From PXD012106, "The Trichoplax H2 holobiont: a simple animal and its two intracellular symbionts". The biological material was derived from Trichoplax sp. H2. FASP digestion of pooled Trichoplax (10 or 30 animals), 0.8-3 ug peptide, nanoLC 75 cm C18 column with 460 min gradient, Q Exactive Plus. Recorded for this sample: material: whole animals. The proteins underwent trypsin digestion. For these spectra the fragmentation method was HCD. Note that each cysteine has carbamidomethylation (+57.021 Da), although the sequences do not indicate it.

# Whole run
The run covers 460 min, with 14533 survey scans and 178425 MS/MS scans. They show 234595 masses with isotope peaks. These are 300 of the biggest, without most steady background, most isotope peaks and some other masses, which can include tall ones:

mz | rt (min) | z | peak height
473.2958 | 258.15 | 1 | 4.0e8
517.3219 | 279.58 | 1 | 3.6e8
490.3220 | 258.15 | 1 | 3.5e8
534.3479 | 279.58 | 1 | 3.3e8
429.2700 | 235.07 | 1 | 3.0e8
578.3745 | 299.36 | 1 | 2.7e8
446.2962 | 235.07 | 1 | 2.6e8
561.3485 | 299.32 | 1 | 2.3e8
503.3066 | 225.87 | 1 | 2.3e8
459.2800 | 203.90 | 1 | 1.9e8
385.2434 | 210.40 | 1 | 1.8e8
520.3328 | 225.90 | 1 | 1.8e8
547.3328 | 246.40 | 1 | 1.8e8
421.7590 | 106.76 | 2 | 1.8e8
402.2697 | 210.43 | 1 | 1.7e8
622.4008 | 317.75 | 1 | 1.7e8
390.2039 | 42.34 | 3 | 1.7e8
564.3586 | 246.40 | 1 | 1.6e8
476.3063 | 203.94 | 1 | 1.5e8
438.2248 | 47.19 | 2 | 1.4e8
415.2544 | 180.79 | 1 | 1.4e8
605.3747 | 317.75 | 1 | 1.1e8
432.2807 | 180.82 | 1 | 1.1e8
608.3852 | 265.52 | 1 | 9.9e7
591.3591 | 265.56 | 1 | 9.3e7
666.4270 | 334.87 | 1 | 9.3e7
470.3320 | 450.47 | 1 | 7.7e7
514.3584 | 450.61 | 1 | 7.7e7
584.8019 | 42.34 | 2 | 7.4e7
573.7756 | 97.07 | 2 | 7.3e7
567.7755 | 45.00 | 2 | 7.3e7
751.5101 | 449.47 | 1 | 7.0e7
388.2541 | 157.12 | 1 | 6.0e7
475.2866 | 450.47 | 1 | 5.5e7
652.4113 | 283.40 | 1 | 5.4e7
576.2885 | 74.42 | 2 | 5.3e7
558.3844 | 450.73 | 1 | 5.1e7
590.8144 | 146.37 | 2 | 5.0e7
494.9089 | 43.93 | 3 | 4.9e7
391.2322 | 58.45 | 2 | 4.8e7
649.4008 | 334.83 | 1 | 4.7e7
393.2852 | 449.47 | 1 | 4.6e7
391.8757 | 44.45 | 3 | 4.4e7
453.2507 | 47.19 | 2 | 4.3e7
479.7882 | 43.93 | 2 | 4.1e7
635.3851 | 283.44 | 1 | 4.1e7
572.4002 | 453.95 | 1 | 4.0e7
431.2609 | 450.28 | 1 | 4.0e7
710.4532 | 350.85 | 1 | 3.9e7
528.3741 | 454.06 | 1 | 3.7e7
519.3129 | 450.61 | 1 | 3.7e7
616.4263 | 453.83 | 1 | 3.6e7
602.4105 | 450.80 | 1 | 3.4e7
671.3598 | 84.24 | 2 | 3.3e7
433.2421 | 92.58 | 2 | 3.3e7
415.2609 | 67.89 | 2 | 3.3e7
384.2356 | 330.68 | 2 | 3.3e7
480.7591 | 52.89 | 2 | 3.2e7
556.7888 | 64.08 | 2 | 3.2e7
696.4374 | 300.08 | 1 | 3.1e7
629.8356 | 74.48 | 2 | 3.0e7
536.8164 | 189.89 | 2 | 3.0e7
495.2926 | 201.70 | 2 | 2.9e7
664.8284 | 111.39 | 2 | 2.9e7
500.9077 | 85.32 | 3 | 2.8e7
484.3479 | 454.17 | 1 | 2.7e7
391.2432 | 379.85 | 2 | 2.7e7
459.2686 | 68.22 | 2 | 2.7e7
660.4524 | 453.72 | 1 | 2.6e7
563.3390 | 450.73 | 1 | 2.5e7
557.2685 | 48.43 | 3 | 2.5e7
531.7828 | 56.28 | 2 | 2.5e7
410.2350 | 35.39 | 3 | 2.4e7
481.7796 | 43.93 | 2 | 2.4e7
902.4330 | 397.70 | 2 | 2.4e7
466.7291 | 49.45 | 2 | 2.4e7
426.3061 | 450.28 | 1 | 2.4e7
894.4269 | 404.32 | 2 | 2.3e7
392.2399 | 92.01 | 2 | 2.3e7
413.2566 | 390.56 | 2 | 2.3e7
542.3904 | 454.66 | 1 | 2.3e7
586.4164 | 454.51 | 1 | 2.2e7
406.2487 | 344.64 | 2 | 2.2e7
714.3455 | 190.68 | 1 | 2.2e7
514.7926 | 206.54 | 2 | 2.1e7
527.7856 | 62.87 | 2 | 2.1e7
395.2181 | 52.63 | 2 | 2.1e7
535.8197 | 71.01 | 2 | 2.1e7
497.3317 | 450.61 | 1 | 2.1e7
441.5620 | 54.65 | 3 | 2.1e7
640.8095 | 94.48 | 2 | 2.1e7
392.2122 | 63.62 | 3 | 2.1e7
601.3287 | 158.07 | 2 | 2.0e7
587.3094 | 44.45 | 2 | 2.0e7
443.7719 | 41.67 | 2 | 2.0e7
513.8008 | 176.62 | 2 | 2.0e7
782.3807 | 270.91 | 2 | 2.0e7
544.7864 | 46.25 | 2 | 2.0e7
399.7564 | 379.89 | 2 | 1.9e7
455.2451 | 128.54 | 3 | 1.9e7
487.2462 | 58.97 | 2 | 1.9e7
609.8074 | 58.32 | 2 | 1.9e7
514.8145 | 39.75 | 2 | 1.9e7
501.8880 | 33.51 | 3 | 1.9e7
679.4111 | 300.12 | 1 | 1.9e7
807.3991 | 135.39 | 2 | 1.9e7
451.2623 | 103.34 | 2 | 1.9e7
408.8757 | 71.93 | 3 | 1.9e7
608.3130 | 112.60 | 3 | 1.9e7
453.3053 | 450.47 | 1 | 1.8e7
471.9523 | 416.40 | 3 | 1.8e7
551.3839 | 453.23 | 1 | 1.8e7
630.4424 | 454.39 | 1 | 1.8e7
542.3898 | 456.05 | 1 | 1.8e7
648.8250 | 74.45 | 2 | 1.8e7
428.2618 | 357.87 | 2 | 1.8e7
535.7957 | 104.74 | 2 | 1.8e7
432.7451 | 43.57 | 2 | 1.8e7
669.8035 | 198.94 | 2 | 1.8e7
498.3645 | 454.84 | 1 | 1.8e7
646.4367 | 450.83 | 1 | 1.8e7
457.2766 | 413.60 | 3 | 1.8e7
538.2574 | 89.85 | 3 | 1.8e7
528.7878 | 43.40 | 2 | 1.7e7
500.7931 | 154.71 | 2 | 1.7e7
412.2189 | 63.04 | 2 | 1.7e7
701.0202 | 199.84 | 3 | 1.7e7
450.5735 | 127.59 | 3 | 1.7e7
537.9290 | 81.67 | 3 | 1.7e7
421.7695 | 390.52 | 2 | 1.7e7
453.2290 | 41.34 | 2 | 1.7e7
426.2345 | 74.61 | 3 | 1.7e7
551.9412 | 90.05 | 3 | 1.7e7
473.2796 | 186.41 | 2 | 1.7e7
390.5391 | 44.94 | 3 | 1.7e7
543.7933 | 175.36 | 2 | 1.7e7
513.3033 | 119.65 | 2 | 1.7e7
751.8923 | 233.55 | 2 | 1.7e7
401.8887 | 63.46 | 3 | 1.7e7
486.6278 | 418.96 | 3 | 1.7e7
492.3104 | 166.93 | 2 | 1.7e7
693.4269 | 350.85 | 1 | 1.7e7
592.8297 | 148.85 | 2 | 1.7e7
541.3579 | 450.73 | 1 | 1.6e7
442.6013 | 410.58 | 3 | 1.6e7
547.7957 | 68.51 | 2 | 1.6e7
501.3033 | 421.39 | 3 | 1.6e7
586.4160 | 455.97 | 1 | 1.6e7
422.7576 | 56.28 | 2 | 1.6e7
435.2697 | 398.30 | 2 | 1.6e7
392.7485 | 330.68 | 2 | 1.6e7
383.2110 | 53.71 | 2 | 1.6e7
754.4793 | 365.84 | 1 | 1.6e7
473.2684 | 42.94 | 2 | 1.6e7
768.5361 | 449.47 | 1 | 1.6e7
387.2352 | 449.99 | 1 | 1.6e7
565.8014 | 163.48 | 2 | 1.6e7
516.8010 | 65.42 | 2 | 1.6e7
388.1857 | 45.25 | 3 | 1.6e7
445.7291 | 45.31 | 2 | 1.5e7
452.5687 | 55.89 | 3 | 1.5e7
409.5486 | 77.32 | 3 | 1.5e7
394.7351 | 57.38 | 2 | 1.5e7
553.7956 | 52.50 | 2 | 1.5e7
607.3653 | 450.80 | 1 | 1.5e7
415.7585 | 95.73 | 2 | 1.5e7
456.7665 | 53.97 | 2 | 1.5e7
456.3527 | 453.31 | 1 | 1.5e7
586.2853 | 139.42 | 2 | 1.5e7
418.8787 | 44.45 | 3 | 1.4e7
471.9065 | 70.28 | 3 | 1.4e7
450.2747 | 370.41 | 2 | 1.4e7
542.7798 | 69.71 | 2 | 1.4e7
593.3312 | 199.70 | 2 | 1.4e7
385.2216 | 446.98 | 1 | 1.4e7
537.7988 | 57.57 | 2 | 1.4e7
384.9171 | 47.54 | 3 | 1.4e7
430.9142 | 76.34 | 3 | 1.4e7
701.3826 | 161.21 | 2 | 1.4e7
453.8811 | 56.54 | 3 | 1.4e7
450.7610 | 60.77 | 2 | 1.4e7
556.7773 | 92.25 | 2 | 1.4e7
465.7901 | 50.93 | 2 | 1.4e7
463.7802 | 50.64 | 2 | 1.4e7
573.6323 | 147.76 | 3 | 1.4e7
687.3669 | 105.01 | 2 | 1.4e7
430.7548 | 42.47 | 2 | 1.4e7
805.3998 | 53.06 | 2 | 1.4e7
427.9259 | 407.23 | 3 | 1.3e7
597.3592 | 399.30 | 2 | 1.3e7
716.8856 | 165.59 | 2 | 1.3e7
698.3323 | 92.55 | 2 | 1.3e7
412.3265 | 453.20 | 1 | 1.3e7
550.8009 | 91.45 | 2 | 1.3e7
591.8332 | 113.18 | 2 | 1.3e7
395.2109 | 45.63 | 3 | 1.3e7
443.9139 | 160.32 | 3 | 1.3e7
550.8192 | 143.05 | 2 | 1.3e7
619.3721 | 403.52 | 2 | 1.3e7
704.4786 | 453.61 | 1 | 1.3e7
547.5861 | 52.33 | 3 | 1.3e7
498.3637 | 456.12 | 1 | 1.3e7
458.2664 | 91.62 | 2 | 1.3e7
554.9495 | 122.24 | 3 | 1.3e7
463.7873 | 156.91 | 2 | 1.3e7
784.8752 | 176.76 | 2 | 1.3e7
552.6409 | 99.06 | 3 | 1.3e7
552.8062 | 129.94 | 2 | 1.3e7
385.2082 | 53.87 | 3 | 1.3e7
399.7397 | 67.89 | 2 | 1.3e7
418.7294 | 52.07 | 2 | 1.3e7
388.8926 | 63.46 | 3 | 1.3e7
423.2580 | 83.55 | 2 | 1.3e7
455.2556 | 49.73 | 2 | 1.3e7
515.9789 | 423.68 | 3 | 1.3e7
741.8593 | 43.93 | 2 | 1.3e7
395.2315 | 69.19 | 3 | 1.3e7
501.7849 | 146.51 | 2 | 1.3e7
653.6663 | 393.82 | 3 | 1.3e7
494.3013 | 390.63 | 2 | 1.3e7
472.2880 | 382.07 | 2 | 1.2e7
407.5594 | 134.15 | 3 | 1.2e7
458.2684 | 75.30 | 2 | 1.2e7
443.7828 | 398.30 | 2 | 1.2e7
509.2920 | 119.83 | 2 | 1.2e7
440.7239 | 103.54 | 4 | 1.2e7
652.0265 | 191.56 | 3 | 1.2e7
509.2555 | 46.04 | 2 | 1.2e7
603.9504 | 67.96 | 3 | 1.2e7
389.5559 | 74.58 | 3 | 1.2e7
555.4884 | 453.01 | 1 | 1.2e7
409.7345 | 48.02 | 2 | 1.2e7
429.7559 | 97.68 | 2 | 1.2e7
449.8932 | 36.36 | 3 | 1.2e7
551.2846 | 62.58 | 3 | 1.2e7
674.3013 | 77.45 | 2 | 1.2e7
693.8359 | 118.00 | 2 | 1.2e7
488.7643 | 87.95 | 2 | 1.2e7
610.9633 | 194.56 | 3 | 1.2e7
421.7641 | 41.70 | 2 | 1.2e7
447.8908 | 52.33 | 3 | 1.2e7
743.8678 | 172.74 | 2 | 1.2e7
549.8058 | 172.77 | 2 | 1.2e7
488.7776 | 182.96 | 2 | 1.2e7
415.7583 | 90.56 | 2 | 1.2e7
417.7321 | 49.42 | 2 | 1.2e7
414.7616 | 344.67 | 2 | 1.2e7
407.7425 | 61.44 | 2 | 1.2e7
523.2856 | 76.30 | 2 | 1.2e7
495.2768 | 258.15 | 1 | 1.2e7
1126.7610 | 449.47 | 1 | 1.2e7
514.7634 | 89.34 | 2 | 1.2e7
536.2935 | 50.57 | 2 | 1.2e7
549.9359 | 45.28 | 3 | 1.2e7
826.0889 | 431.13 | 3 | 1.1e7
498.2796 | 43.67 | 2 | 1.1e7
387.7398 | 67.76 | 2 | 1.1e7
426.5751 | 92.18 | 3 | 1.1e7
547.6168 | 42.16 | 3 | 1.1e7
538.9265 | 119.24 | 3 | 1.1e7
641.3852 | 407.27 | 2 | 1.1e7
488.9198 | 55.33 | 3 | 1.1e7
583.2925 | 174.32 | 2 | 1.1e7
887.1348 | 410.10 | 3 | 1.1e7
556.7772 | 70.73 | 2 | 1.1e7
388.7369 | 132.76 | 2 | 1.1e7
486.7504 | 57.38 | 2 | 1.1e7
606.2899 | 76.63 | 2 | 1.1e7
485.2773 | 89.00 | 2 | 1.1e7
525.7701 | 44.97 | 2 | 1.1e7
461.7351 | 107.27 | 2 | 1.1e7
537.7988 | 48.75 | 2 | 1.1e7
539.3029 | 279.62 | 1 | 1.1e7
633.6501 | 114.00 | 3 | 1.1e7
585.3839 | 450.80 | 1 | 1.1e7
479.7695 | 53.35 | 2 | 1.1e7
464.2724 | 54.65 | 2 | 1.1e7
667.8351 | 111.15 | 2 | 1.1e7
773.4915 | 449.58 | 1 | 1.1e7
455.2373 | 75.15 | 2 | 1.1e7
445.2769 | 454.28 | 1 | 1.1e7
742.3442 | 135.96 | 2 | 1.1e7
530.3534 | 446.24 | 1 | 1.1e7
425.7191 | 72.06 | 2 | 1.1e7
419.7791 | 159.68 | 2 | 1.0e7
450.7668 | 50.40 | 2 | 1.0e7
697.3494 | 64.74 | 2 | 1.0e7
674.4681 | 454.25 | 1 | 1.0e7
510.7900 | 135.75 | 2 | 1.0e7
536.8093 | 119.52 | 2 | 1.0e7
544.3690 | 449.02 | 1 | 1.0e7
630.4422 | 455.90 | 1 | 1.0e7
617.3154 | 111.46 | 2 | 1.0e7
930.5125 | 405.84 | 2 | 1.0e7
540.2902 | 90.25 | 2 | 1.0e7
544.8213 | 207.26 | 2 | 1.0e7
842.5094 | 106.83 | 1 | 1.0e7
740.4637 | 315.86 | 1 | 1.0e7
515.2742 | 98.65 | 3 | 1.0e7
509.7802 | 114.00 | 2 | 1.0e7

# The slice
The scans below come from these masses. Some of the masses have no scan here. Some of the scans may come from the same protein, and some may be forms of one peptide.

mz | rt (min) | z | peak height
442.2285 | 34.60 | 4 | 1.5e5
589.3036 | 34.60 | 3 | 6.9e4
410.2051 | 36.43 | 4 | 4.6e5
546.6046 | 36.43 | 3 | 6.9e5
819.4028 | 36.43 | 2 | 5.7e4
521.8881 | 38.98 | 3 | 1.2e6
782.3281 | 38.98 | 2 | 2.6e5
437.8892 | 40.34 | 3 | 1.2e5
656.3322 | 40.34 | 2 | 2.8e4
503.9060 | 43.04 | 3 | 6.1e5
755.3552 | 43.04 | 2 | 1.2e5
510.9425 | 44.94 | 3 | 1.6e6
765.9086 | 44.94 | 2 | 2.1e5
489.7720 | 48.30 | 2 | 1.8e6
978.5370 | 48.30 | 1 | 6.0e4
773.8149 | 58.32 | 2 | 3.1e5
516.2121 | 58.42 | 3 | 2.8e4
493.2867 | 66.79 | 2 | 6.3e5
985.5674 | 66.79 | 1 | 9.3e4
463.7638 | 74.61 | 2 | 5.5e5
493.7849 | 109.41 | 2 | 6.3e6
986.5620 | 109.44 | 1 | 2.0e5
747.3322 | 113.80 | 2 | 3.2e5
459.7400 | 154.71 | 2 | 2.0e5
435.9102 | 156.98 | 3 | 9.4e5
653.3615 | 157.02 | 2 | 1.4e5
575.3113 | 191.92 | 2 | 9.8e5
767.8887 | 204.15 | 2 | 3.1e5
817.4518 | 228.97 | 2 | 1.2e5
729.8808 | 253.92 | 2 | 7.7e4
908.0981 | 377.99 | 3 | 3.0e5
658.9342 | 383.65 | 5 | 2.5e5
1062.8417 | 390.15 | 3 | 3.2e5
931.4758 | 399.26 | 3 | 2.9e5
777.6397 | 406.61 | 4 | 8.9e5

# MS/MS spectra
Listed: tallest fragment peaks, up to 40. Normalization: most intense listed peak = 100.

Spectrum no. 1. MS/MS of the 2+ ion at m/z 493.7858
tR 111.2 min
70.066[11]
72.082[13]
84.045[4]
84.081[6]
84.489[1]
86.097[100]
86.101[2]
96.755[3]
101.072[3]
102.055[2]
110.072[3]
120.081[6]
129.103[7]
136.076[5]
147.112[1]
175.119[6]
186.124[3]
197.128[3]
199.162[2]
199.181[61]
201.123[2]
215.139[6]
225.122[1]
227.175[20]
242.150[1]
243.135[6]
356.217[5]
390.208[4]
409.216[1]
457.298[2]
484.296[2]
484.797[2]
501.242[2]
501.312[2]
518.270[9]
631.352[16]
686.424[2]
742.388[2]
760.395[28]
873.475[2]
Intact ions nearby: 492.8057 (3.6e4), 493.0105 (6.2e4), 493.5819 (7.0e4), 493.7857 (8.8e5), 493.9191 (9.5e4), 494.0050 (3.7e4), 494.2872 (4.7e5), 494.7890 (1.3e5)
Best candidate: LLELQNTR [99%]
Protein: Ferritin (TRIADDRAFT_37648, B3RTK1, Trichoplax adhaerens)
Ion assignments:
84.045: Imm-E-H2O
86.097: Imm-L/I
101.072: Imm-Q
102.055: Imm-E
175.119: y1
199.181: a2
215.139: int. LE-CO
225.122: int. LE-H2O
227.175: b2
242.150: int. LQ
243.135: int. LE
356.217: b3
390.208: y3
501.242: y4-NH3
518.270: y4
631.352: y5
742.388: y6-H2O
760.395: y6
873.475: y7

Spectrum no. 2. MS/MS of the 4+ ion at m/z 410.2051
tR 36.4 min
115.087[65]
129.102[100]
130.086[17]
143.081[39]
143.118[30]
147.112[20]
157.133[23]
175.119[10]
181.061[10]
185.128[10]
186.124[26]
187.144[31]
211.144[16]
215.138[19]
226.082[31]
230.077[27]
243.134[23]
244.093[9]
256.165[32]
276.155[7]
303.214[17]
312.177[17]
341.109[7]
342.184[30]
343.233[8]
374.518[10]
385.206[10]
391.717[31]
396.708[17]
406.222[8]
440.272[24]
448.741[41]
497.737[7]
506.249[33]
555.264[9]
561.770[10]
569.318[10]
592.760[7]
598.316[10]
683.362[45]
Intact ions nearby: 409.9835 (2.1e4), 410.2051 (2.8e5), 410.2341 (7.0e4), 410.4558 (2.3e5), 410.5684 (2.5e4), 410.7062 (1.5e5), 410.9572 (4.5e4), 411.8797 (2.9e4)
Best candidate: AALENQDNVNEHRK [99%]
Protein: Cytochrome P450 (TRIADDRAFT_34712, B3SEV3, Trichoplax adhaerens)
Ion assignments:
115.087: a2
129.102: y1-H2O
130.086: y1-NH3
143.081: b2
147.112: y1
157.133: int. AL-CO
185.128: int. AL
215.138: int. LE-CO
226.082: int. EN-H2O
230.077: int. DN
243.134: int. LE
244.093: int. EN
256.165: b3
276.155: y4-H2O++
303.214: y2
342.184: y5++
385.206: b4
391.717: y6++
440.272: y3
448.741: y7++
497.737: y8-NH3++
506.249: y8++
561.770: y9-NH3++
569.318: y4
683.362: y5

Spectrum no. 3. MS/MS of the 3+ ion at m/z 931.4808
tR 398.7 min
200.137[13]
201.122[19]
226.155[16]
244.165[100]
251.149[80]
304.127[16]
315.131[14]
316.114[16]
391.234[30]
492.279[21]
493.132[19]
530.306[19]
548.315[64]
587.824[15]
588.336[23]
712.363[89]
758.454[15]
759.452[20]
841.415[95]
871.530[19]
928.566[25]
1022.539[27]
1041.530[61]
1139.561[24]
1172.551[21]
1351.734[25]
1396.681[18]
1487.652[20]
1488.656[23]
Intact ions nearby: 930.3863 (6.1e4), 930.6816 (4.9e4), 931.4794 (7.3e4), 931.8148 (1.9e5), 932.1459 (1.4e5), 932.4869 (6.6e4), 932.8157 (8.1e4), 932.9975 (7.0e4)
Best candidate: LHPTVPILGYTLGEEMTVEGYTFPK [99%]
Protein: Cytochrome P450 (TRIADDRAFT_34712, B3SEV3, Trichoplax adhaerens)
Ion assignments:
201.122: int. TV
226.155: y2-H2O
244.165: y2
251.149: b2
316.114: int. GEE
391.234: y3
492.279: y4
530.306: b5-H2O
548.315: b5
587.824: b11-H2O++
712.363: y6
758.454: b7
841.415: y7
871.530: b8
928.566: b9
1041.530: y9
1172.551: y10
1487.652: y13
1488.656: y13 M+1

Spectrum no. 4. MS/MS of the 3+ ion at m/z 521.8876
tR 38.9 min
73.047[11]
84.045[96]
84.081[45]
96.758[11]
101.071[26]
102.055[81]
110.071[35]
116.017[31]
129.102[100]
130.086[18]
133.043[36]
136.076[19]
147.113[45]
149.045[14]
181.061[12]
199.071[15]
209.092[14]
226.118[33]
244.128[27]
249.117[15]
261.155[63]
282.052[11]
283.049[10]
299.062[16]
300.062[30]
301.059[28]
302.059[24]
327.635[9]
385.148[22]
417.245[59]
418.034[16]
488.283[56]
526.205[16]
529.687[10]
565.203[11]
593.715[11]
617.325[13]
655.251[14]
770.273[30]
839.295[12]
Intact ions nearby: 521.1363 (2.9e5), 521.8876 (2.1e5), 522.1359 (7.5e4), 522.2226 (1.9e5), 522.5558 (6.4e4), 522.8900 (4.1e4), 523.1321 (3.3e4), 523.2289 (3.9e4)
Best candidate: QNYHEDCEAGVNK [90%]
Protein: Ferritin (TRIADDRAFT_37648, B3RTK1, Trichoplax adhaerens)
Ion assignments:
84.045: Imm-E-H2O
84.081: Imm-K-NH3
101.071: a1
102.055: Imm-E
110.071: Imm-H
129.102: y1-H2O
130.086: y1-NH3
133.043: Imm-C(cam)
136.076: Imm-Y
147.113: y1
244.128: y2-NH3
261.155: y2
327.635: b5-H2O++
385.148: b6-H2O++
417.245: y4
488.283: y5
526.205: b4-NH3
529.687: b8-H2O++
565.203: b9-H2O++
593.715: b10-H2O++
617.325: y6
655.251: b5-NH3
770.273: b6-NH3

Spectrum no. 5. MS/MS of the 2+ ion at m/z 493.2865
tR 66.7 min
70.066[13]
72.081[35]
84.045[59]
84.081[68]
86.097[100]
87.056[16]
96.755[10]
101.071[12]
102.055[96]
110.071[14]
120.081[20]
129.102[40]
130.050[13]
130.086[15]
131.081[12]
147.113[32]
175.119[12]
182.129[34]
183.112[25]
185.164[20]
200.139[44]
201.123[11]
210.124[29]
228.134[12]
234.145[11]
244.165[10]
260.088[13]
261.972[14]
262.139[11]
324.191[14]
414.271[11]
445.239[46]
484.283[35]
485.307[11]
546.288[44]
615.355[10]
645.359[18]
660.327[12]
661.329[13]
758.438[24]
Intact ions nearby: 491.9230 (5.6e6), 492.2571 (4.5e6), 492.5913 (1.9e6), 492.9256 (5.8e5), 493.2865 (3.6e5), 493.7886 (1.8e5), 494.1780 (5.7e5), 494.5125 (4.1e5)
Best candidate: QVIVTPNSK [99%]
Protein: PDZ GRASP-type domain-containing protein (TRIADDRAFT_23196, B3RRG0, Trichoplax adhaerens)
Ion assignments:
70.066: Imm-P
72.081: Imm-V
84.045: Imm-Q-NH3
84.081: Imm-K-NH3
86.097: Imm-L/I
87.056: Imm-N
101.071: a1
129.102: y1-H2O
130.086: y1-NH3
147.113: y1
183.112: int. VT-H2O
200.139: a2
201.123: int. VT
210.124: b2-H2O
228.134: b2
234.145: y2
324.191: b3-NH3
445.239: y4
484.283: precursor-H2O++
546.288: y5
645.359: y6
758.438: y7

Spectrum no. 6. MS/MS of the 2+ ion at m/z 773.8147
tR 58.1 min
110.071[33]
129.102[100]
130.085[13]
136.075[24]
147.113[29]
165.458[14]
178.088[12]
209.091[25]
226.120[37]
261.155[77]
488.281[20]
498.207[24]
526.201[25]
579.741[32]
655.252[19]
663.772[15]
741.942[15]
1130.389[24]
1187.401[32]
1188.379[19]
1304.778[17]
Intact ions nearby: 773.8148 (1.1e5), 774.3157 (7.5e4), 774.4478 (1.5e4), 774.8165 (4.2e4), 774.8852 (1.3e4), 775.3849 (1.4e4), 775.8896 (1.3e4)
Against scan 4, this peptide measures about 17.03 Da lighter. The peaks in common include scan 4's y1, y2 and y5.
Best candidate: (-17.03)-QNYHEDCEAGVNK [99%]
Protein: Ferritin (TRIADDRAFT_37648, B3RTK1, Trichoplax adhaerens)
Ion assignments:
110.071: Imm-H
129.102: y1-H2O
130.085: y1-NH3
136.075: Imm-Y
147.113: y1
261.155: y2
488.281: y5
498.207: a4
526.201: b4
579.741: y10++
655.252: b5
1130.389: b9
1187.401: b10

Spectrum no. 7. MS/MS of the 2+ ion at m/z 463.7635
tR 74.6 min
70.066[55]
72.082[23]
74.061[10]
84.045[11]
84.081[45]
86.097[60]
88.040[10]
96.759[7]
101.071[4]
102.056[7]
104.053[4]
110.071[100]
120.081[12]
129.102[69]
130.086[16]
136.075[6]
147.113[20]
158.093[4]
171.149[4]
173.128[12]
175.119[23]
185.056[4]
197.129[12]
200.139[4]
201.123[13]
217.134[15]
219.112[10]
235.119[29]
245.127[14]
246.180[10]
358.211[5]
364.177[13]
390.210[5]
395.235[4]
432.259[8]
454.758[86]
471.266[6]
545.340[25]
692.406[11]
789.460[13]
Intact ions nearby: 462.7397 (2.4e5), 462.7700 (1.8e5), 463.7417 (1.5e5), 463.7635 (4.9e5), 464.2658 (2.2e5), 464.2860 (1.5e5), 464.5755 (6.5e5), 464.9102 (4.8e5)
Best candidate: HPFLVASR [99%]
Protein: Cytochrome P450 (TRIADDRAFT_34712, B3SEV3, Trichoplax adhaerens)
Ion assignments:
70.066: Imm-P
72.082: Imm-V
86.097: Imm-L/I
110.071: Imm-H
120.081: Imm-F
158.093: y1-NH3
175.119: y1
235.119: b2
245.127: y2-NH3
358.211: int. PFL
364.177: b3-H2O
395.235: y7++
432.259: y4
454.758: precursor-H2O++
545.340: y5
692.406: y6
789.460: y7

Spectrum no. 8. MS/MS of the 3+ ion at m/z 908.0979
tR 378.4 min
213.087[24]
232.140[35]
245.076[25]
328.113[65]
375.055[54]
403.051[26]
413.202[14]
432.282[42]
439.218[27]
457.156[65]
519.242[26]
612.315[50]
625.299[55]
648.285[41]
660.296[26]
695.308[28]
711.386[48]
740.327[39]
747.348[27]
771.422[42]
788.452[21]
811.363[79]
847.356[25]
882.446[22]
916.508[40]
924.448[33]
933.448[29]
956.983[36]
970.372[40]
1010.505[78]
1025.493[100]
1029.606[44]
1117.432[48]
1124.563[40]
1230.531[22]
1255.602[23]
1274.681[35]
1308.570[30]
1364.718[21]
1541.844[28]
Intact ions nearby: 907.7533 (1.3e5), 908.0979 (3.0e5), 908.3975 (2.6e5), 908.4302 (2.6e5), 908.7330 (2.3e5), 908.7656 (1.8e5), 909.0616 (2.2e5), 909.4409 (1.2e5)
Best candidate: HNDSQLCDFLEGNYLQEQVTAIK [90%]
Protein: Ferritin (TRIADDRAFT_37648, B3RTK1, Trichoplax adhaerens)
Ion assignments:
432.282: y4
695.308: b6
771.422: y7-NH3
788.452: y7
847.356: b14++
916.508: y8
970.372: b8
1029.606: y9
1117.432: b9
1230.531: b10
Probably mixed in: FIDHVVGNQPDDEMVTIADWYEK/3 at m/z 907.75, with y3 439.218, b5 612.315, y4 625.299, b6 711.386, y5 740.327, y6 811.363, b8 882.446, y7 924.448, b9 1010.505, y8 1025.493, y9 1124.563, y10 1255.602

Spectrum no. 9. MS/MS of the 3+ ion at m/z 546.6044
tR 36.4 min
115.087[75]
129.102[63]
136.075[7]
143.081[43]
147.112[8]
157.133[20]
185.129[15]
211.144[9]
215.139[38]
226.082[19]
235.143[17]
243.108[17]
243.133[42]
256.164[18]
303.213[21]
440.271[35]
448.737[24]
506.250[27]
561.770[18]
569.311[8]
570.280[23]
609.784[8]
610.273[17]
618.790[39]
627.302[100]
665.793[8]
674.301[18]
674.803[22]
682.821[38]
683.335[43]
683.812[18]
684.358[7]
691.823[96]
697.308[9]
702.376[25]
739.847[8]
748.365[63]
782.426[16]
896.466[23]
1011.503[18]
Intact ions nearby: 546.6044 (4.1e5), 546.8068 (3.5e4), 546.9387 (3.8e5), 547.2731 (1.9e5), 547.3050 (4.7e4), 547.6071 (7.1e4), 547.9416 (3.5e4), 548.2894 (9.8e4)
The same neutral mass as scan 2, in a different charge state and at about the same time. Recurring here: that scan's b2, b3, y1, y2, y3, y4, y7++ and y8++.
Best candidate: AALENQDNVNEHRK [99%]
Protein: Cytochrome P450 (TRIADDRAFT_34712, B3SEV3, Trichoplax adhaerens)
Ion assignments:
115.087: a2
129.102: y1-H2O
143.081: b2
147.112: y1
157.133: int. AL-CO
185.129: int. AL
215.139: int. LE-CO
243.108: int. NQ
243.133: int. LE
256.164: b3
303.213: y2
440.271: y3
448.737: y7++
506.250: y8++
561.770: y9-NH3++
569.311: y4
570.280: y9++
618.790: y10-NH3++
627.302: b6
682.821: y11-H2O++
691.823: y11++
739.847: y12-NH3++
748.365: y12++
782.426: y6
896.466: y7
1011.503: y8

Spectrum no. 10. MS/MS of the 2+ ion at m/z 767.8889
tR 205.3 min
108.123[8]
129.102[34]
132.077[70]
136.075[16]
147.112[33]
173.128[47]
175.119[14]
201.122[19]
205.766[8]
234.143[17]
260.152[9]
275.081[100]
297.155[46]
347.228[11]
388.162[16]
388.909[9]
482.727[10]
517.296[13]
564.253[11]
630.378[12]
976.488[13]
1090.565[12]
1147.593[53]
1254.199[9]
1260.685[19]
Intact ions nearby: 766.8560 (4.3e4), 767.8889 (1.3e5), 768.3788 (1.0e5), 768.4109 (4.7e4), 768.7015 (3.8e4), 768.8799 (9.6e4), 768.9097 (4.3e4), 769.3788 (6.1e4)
Best candidate: NCIGQNFALQELK [90%]
Protein: Cytochrome P450 (TRIADDRAFT_34712, B3SEV3, Trichoplax adhaerens)
Ion assignments:
129.102: y1-H2O
147.112: y1
275.081: b2
388.162: b3
517.296: y4
630.378: y5
1090.565: y9
1147.593: y10
1260.685: y11

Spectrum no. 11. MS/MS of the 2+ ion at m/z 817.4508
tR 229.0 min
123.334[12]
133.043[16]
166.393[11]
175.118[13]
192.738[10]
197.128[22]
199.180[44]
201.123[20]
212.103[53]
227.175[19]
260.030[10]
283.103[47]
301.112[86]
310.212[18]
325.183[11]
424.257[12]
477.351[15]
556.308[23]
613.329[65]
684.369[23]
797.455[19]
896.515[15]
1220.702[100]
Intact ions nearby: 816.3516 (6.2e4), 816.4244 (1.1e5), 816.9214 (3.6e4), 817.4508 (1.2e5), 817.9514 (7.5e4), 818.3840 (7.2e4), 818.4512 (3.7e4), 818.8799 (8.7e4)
Best candidate: EGNLPNIVIAGPPGTGK [90%]
Protein: Replication factor C subunit 2 (TRIADDRAFT_28707, B3S4I8, Trichoplax adhaerens)
Ion assignments:
212.103: int. PN
283.103: b3-H2O
301.112: b3
424.257: int. PNIV
556.308: y6
613.329: y7
684.369: y8
797.455: y9
896.515: y10
1220.702: y13

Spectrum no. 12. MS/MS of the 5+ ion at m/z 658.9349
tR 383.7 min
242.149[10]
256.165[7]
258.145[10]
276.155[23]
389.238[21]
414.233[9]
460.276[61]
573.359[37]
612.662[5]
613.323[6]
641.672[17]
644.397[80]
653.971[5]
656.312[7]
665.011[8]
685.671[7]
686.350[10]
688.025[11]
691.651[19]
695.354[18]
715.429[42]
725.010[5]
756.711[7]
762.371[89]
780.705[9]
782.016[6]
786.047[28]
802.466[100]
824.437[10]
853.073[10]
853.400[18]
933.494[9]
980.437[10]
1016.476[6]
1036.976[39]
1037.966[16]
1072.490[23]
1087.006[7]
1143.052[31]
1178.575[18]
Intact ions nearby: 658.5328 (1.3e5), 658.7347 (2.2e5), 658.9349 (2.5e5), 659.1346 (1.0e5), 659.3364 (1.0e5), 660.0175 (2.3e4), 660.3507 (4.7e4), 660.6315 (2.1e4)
Best candidate: IVLQDIKRPERDEWGSCSDAMSAALALEK via the M+2 peak [90%]
Protein: Ferritin (TRIADDRAFT_37648, B3RTK1, Trichoplax adhaerens)
Ion assignments:
242.149: int. LQ
256.165: int. AAL
258.145: y2-H2O
276.155: y2
389.238: y3
460.276: y4
573.359: y5
612.662: b15+++
641.672: b16+++
644.397: y6
715.429: y7
762.371: b19+++
786.047: b20+++
802.466: y8
1143.052: b19++
1178.575: b20++

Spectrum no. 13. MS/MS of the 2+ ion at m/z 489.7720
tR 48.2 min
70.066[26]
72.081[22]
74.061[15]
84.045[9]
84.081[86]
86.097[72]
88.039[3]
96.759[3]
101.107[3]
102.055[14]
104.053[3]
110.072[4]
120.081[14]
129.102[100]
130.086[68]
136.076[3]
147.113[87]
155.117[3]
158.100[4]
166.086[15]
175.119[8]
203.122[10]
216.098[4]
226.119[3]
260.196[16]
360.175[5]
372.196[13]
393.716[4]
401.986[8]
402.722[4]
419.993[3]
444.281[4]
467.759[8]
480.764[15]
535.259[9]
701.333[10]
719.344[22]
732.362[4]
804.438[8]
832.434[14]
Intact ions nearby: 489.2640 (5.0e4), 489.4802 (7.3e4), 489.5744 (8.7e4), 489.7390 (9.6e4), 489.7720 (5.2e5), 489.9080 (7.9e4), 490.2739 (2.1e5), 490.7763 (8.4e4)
Best candidate: TNRYPSLK [98%]
Protein: 60S ribosomal protein L29 (TRIADDRAFT_38495, B3SC81, Trichoplax adhaerens)
Ion assignments:
70.066: Imm-P
74.061: a1
84.081: Imm-K-NH3
86.097: Imm-L/I
101.107: Imm-K
129.102: y1-H2O
130.086: y1-NH3
136.076: Imm-Y
147.113: y1
216.098: b2
260.196: y2
360.175: b6++
372.196: b3
444.281: y4
480.764: precursor-H2O++
535.259: b4
701.333: b6-H2O
719.344: b6
804.438: a7
832.434: b7

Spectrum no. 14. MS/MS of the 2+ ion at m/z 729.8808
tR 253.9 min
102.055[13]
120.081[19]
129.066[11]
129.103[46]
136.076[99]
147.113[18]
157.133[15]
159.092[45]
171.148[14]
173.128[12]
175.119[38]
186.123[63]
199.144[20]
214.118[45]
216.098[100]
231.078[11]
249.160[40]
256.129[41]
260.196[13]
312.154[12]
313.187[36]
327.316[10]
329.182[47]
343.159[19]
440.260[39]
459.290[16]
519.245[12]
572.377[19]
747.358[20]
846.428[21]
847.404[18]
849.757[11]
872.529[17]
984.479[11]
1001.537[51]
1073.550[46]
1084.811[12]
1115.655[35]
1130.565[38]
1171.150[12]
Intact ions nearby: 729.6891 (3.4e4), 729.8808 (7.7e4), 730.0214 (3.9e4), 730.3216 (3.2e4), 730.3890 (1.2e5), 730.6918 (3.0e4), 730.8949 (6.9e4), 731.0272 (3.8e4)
Best candidate: TNLEWQDLAQLK [99%]
Protein: Cytochrome P450 (TRIADDRAFT_34712, B3SEV3, Trichoplax adhaerens)
Ion assignments:
102.055: Imm-E
129.103: y1-H2O
147.113: y1
159.092: Imm-W
216.098: b2
260.196: y2
312.154: b3-NH3
313.187: int. LAQ
329.182: b3
459.290: y4
572.377: y5
1001.537: y8

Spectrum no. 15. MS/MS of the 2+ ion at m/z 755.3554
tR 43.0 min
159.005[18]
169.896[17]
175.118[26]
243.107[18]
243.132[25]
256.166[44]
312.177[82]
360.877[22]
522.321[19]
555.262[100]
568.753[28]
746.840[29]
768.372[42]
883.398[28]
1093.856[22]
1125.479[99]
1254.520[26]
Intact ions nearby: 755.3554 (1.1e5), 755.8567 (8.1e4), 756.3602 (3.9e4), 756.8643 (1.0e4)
Compared with scan 2, this peptide measures about 128.10 Da lighter. The peaks in common include that scan's b3. Moved by the same mass: that scan's y2 to 175.118 (y1 here), y3 to 312.177 (y2 here), y5 to 555.262 (y4 here).
Best candidate: AALENQDNVNEHR [99%]
Protein: Cytochrome P450 (TRIADDRAFT_34712, B3SEV3, Trichoplax adhaerens)
Ion assignments:
175.118: y1
243.107: int. NQ
243.132: int. LE
256.166: b3
312.177: y2
555.262: y4
746.840: precursor-NH3++
768.372: y6
883.398: y7

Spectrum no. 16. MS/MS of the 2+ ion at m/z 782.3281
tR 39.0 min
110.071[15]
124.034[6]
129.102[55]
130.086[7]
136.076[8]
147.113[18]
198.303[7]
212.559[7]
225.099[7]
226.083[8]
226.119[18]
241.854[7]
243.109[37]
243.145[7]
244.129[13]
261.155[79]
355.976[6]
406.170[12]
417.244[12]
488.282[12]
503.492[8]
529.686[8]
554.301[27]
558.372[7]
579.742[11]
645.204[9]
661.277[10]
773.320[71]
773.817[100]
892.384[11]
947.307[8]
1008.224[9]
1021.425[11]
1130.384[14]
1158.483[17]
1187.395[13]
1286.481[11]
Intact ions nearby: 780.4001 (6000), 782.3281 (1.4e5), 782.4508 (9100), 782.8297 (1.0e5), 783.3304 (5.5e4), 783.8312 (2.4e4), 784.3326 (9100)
The same neutral mass as scan 4, in a different charge state and at about the same time. Shared peaks include scan 4's y1, y2, y4 and y5.
Best candidate: QNYHEDCEAGVNK [99%]
Protein: Ferritin (TRIADDRAFT_37648, B3RTK1, Trichoplax adhaerens)
Ion assignments:
110.071: Imm-H
129.102: y1-H2O
130.086: y1-NH3
136.076: Imm-Y
147.113: y1
225.099: b2-H2O
226.083: b2-NH3
243.109: b2
243.145: y2-H2O
244.129: y2-NH3
261.155: y2
406.170: b3
417.244: y4
488.282: y5
529.686: b8-H2O++
579.742: y10++
661.277: y11++
773.320: precursor-H2O++
773.817: precursor-NH3++
892.384: y8
1021.425: y9
1130.384: b9-NH3
1158.483: y10
1187.395: b10-NH3
1286.481: b11-NH3

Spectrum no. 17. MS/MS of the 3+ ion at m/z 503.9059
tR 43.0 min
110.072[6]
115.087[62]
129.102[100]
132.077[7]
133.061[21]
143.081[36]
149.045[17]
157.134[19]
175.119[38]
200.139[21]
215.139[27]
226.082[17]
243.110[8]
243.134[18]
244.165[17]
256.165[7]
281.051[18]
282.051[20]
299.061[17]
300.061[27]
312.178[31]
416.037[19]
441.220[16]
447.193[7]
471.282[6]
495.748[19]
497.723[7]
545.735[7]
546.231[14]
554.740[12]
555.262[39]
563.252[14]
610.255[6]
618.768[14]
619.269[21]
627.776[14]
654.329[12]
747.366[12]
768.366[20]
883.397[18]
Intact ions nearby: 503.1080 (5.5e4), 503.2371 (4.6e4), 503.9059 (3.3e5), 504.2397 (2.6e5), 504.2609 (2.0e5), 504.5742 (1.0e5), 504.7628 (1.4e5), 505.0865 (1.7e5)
Same neutral mass as scan 15, at another charge and at about the same time. The peaks in common include scan 15's b3, y1, y2, y4, y6 and y7.
Best candidate: AALENQDNVNEHR [99%]
Protein: Cytochrome P450 (TRIADDRAFT_34712, B3SEV3, Trichoplax adhaerens)
Ion assignments:
110.072: Imm-H
115.087: a2
143.081: b2
175.119: y1
215.139: int. LE-CO
243.110: int. NQ
243.134: int. LE
256.165: b3
312.178: y2
441.220: y3
497.723: y8-NH3++
554.740: y9-NH3++
555.262: y4
563.252: y9++
618.768: y10-H2O++
619.269: y10-NH3++
627.776: y10++
654.329: y5
768.366: y6
883.397: y7

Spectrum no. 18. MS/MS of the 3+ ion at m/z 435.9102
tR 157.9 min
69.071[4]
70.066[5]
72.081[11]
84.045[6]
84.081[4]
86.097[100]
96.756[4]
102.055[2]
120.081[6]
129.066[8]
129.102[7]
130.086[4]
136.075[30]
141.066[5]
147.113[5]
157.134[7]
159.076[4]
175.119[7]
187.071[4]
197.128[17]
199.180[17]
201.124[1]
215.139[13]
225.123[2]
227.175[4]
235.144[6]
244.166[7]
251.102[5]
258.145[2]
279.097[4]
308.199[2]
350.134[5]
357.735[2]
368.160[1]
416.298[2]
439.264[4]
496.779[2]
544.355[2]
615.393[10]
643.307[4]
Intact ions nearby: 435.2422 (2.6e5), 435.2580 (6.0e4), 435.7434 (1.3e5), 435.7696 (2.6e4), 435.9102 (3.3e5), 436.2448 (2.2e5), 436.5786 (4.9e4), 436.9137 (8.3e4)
Best candidate: EIADYVAQLKR [99%]
Protein: Ferritin (TRIADDRAFT_37648, B3RTK1, Trichoplax adhaerens)
Ion assignments:
72.081: Imm-V
84.045: Imm-E-H2O
84.081: Imm-K-NH3
86.097: Imm-L/I
102.055: a1
136.075: Imm-Y
159.076: int. AD-CO
175.119: y1
187.071: int. AD
215.139: a2
225.123: b2-H2O
251.102: int. DY-CO
279.097: int. DY
308.199: y5++
350.134: int. ADY
357.735: y6++
416.298: y3
439.264: y7++
496.779: y8++
544.355: y4
615.393: y5

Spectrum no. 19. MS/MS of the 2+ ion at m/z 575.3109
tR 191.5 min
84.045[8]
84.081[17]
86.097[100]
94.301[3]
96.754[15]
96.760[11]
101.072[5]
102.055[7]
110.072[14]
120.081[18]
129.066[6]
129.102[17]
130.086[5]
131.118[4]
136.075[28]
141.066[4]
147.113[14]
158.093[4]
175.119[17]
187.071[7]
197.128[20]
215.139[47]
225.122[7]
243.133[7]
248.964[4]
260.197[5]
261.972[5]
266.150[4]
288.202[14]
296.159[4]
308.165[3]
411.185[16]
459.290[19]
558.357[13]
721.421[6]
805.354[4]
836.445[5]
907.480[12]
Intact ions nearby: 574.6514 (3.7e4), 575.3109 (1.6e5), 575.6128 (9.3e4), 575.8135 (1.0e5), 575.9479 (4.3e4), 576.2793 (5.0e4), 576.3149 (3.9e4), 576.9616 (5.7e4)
Best candidate: EIADYVAQLK [99%]
Protein: Ferritin (TRIADDRAFT_37648, B3RTK1, Trichoplax adhaerens)
Ion assignments:
84.045: Imm-E-H2O
84.081: Imm-K-NH3
86.097: Imm-L/I
101.072: Imm-Q
102.055: a1
129.102: y1-H2O
130.086: y1-NH3
136.075: Imm-Y
147.113: y1
187.071: int. AD
215.139: a2
225.122: b2-H2O
243.133: b2
260.197: y2
296.159: b3-H2O
411.185: b4-H2O
459.290: y4
558.357: y5
721.421: y6
836.445: y7
907.480: y8

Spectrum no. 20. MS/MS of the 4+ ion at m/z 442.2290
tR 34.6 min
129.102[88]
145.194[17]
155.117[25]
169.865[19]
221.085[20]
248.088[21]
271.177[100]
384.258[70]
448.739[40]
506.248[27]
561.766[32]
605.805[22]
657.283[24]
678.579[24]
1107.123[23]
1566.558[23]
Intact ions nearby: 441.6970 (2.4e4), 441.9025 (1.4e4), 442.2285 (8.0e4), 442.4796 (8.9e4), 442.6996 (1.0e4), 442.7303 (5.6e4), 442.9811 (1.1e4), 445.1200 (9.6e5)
Against scan 9, this peptide measures about 128.10 Da heavier. Shared peaks include that scan's y7++ and y8++. Moved by the same mass: scan 9's b2 to 271.177 (b3 here), b3 to 384.258 (b4 here).
Best candidate: KAALENQDNVNEHRK [90%]
Protein: Cytochrome P450 (TRIADDRAFT_34712, B3SEV3, Trichoplax adhaerens)
Ion assignments:
129.102: y1-H2O
271.177: b3
384.258: b4
448.739: y7++
506.248: y8++
561.766: y9-NH3++

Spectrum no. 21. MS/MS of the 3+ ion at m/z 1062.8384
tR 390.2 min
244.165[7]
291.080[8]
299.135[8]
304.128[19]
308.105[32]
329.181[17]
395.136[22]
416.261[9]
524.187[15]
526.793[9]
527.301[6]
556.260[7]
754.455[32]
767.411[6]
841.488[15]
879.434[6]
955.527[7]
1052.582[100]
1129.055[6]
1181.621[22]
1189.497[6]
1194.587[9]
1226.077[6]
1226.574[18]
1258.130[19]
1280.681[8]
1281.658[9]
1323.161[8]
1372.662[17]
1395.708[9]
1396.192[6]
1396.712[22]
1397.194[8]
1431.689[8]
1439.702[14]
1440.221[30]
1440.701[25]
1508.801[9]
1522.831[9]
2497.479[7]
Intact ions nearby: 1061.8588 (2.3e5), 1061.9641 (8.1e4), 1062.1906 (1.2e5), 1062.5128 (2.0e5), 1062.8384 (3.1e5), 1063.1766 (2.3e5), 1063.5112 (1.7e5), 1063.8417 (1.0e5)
Best candidate: FCSFEGANENVWHVLDVEPNSPAAVAGLR via the M+1 peak [85%]
Protein: PDZ GRASP-type domain-containing protein (TRIADDRAFT_23196, B3RRG0, Trichoplax adhaerens)
Ion assignments:
299.135: int. PNS
308.105: b2
395.136: b3
416.261: y4
526.793: y11++
754.455: y8
841.488: y9
955.527: y10
1052.582: y11
1181.621: y12
1258.130: y24++
1280.681: y13
1395.708: y14
1396.192: y26++
1396.712: y14 M+1
1439.702: y27++
1508.801: y15

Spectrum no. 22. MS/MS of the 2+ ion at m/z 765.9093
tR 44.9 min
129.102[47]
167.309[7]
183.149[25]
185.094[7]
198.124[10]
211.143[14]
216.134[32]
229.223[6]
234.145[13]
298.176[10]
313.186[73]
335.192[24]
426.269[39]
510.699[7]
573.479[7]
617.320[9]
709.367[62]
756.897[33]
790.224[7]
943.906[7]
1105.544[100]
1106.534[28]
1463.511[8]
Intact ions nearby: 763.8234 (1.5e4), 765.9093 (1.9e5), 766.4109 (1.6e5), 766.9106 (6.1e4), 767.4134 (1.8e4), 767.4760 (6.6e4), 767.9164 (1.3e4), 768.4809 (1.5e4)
Best candidate: IPSKPQSASSNVTSK [90%]
Protein: PDZ GRASP-type domain-containing protein (TRIADDRAFT_23196, B3RRG0, Trichoplax adhaerens)
Ion assignments:
129.102: y1-H2O
183.149: a2
211.143: b2
216.134: y2-H2O
234.145: y2
298.176: b3
313.186: int. PSK
335.192: y3
426.269: b4
617.320: y12++
709.367: y14++
756.897: precursor-H2O++
1105.544: y11

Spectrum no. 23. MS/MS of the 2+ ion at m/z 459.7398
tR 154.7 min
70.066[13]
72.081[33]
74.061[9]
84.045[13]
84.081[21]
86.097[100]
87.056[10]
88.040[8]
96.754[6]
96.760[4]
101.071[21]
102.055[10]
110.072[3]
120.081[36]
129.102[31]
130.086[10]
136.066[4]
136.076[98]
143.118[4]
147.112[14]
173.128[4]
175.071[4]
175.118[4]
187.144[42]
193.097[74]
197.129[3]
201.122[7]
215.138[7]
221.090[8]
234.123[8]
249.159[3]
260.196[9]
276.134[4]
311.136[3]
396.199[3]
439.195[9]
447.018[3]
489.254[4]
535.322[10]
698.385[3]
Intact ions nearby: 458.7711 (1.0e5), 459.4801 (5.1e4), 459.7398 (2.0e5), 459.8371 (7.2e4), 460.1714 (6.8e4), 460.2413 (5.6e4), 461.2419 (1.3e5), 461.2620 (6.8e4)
Best candidate: GYYFQIK [90%]
Protein: CS domain-containing protein (TRIADDRAFT_54888, B3RT99, Trichoplax adhaerens)
Ion assignments:
84.045: Imm-Q-NH3
84.081: Imm-K-NH3
86.097: Imm-L/I
101.071: Imm-Q
120.081: Imm-F
129.102: y1-H2O
130.086: y1-NH3
136.076: Imm-Y
147.112: y1
193.097: a2
221.090: b2
260.196: y2
276.134: int. FQ
311.136: int. YF
439.195: int. YFQ
535.322: y4
698.385: y5

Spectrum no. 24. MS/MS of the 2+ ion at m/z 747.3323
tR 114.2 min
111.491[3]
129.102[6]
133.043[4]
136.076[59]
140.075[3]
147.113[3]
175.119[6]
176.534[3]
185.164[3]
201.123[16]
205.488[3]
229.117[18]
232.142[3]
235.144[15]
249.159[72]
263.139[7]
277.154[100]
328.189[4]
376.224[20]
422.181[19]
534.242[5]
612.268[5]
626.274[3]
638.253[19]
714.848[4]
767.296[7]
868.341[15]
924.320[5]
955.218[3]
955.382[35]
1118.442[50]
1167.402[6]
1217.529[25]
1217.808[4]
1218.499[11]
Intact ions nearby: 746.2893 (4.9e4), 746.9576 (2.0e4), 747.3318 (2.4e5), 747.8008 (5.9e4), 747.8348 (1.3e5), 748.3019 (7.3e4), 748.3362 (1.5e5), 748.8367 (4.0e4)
Best candidate: LYVYSTETDSCR [99%]
Protein: PDZ GRASP-type domain-containing protein (TRIADDRAFT_23196, B3RRG0, Trichoplax adhaerens)
Ion assignments:
133.043: Imm-C(cam)
136.076: Imm-Y
175.119: y1
235.144: int. YV-CO
249.159: a2
263.139: int. YV
277.154: b2
376.224: b3
422.181: y3
638.253: y5
767.296: y6
868.341: y7
955.382: y8
1118.442: y9
1217.529: y10

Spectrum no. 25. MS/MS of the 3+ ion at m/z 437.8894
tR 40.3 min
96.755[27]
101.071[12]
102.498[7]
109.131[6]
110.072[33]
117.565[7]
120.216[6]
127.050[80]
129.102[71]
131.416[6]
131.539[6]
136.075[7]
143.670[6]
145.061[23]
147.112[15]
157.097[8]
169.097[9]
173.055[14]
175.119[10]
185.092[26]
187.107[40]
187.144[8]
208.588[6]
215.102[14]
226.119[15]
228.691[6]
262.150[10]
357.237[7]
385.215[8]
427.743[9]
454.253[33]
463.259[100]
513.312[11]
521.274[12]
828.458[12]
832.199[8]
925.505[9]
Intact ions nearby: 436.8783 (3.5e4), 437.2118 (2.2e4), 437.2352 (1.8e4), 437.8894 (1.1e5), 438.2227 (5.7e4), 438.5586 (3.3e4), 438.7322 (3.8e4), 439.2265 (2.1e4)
Best candidate: GDVDPSIDKHTK [99%]
Protein: Uncharacterized protein (TRIADDRAFT_58934, B3S430, Trichoplax adhaerens)
Ion assignments:
110.072: Imm-H
129.102: y1-H2O
145.061: a2
147.112: y1
173.055: b2
385.215: y3
454.253: y8-H2O++
463.259: y8++
513.312: y4
828.458: y7
925.505: y8

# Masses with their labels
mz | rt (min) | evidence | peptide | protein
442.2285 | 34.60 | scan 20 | KAALENQDNVNEHRK | Cytochrome P450 (B3SEV3)
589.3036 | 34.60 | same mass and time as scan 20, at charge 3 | KAALENQDNVNEHRK | Cytochrome P450 (B3SEV3)
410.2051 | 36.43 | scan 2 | AALENQDNVNEHRK | Cytochrome P450 (B3SEV3)
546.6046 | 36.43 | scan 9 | AALENQDNVNEHRK | Cytochrome P450 (B3SEV3)
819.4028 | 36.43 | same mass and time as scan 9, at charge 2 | AALENQDNVNEHRK | Cytochrome P450 (B3SEV3)
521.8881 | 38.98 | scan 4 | QNYHEDCEAGVNK | Ferritin (B3RTK1)
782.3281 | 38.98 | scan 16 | QNYHEDCEAGVNK | Ferritin (B3RTK1)
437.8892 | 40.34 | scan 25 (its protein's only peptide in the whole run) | GDVDPSIDKHTK | Uncharacterized protein (B3S430) (rests on one peptide)
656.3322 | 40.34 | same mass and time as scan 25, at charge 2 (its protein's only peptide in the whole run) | GDVDPSIDKHTK | Uncharacterized protein (B3S430) (rests on one peptide)
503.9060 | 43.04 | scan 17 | AALENQDNVNEHR | Cytochrome P450 (B3SEV3)
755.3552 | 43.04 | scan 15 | AALENQDNVNEHR | Cytochrome P450 (B3SEV3)
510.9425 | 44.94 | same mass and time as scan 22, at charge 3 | IPSKPQSASSNVTSK | PDZ GRASP-type domain-containing protein (B3RRG0)
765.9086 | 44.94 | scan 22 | IPSKPQSASSNVTSK | PDZ GRASP-type domain-containing protein (B3RRG0)
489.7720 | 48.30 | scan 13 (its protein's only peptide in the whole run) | TNRYPSLK | 60S ribosomal protein L29 (B3SC81) (rests on one peptide)
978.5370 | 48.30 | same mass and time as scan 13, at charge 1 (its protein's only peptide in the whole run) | TNRYPSLK | 60S ribosomal protein L29 (B3SC81) (rests on one peptide)
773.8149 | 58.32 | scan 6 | (-17.03)-QNYHEDCEAGVNK | Ferritin (B3RTK1)
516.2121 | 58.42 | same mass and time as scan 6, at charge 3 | (-17.03)-QNYHEDCEAGVNK | Ferritin (B3RTK1)
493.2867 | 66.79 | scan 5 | QVIVTPNSK | PDZ GRASP-type domain-containing protein (B3RRG0)
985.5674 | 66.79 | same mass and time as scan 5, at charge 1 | QVIVTPNSK | PDZ GRASP-type domain-containing protein (B3RRG0)
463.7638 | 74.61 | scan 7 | HPFLVASR | Cytochrome P450 (B3SEV3)
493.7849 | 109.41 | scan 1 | LLELQNTR | Ferritin (B3RTK1)
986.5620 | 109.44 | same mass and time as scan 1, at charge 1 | LLELQNTR | Ferritin (B3RTK1)
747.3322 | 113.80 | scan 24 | LYVYSTETDSCR | PDZ GRASP-type domain-containing protein (B3RRG0)
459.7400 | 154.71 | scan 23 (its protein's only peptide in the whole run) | GYYFQIK | CS domain-containing protein (B3RT99) (rests on one peptide)
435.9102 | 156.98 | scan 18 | EIADYVAQLKR | Ferritin (B3RTK1)
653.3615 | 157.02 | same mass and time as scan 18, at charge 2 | EIADYVAQLKR | Ferritin (B3RTK1)
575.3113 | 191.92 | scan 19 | EIADYVAQLK | Ferritin (B3RTK1)
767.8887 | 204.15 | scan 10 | NCIGQNFALQELK | Cytochrome P450 (B3SEV3)
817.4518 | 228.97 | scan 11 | EGNLPNIVIAGPPGTGK | Replication factor C subunit 2 (B3S4I8)
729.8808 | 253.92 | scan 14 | TNLEWQDLAQLK | Cytochrome P450 (B3SEV3)
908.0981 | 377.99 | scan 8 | HNDSQLCDFLEGNYLQEQVTAIK | Ferritin (B3RTK1)
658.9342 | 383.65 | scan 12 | IVLQDIKRPERDEWGSCSDAMSAALALEK via the M+2 peak | Ferritin (B3RTK1)
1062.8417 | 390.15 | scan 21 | FCSFEGANENVWHVLDVEPNSPAAVAGLR via the M+1 peak | PDZ GRASP-type domain-containing protein (B3RRG0)
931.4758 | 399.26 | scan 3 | LHPTVPILGYTLGEEMTVEGYTFPK | Cytochrome P450 (B3SEV3)
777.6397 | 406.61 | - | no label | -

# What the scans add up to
- Scans 1, 4, 6, 8, 12, 16, 18 and 19: 6 peptides of Ferritin (TRIADDRAFT_37648, B3RTK1, Trichoplax adhaerens). These scans cover residues 7-19, 66-73, 77-105 and 121-154 of its 172 residues.
- Scans 2, 3, 7, 9, 10, 14, 15, 17 and 20: 7 peptides of Cytochrome P450 (TRIADDRAFT_34712, B3SEV3, Trichoplax adhaerens). These scans cover residues 178-185, 234-248, 320-331, 343-367 and 418-430 of its 471 residues.
- Scans 5, 21, 22 and 24: 4 peptides of PDZ GRASP-type domain-containing protein (TRIADDRAFT_23196, B3RRG0, Trichoplax adhaerens). These scans cover residues 103-131, 164-184 and 203-217 of its 228 residues.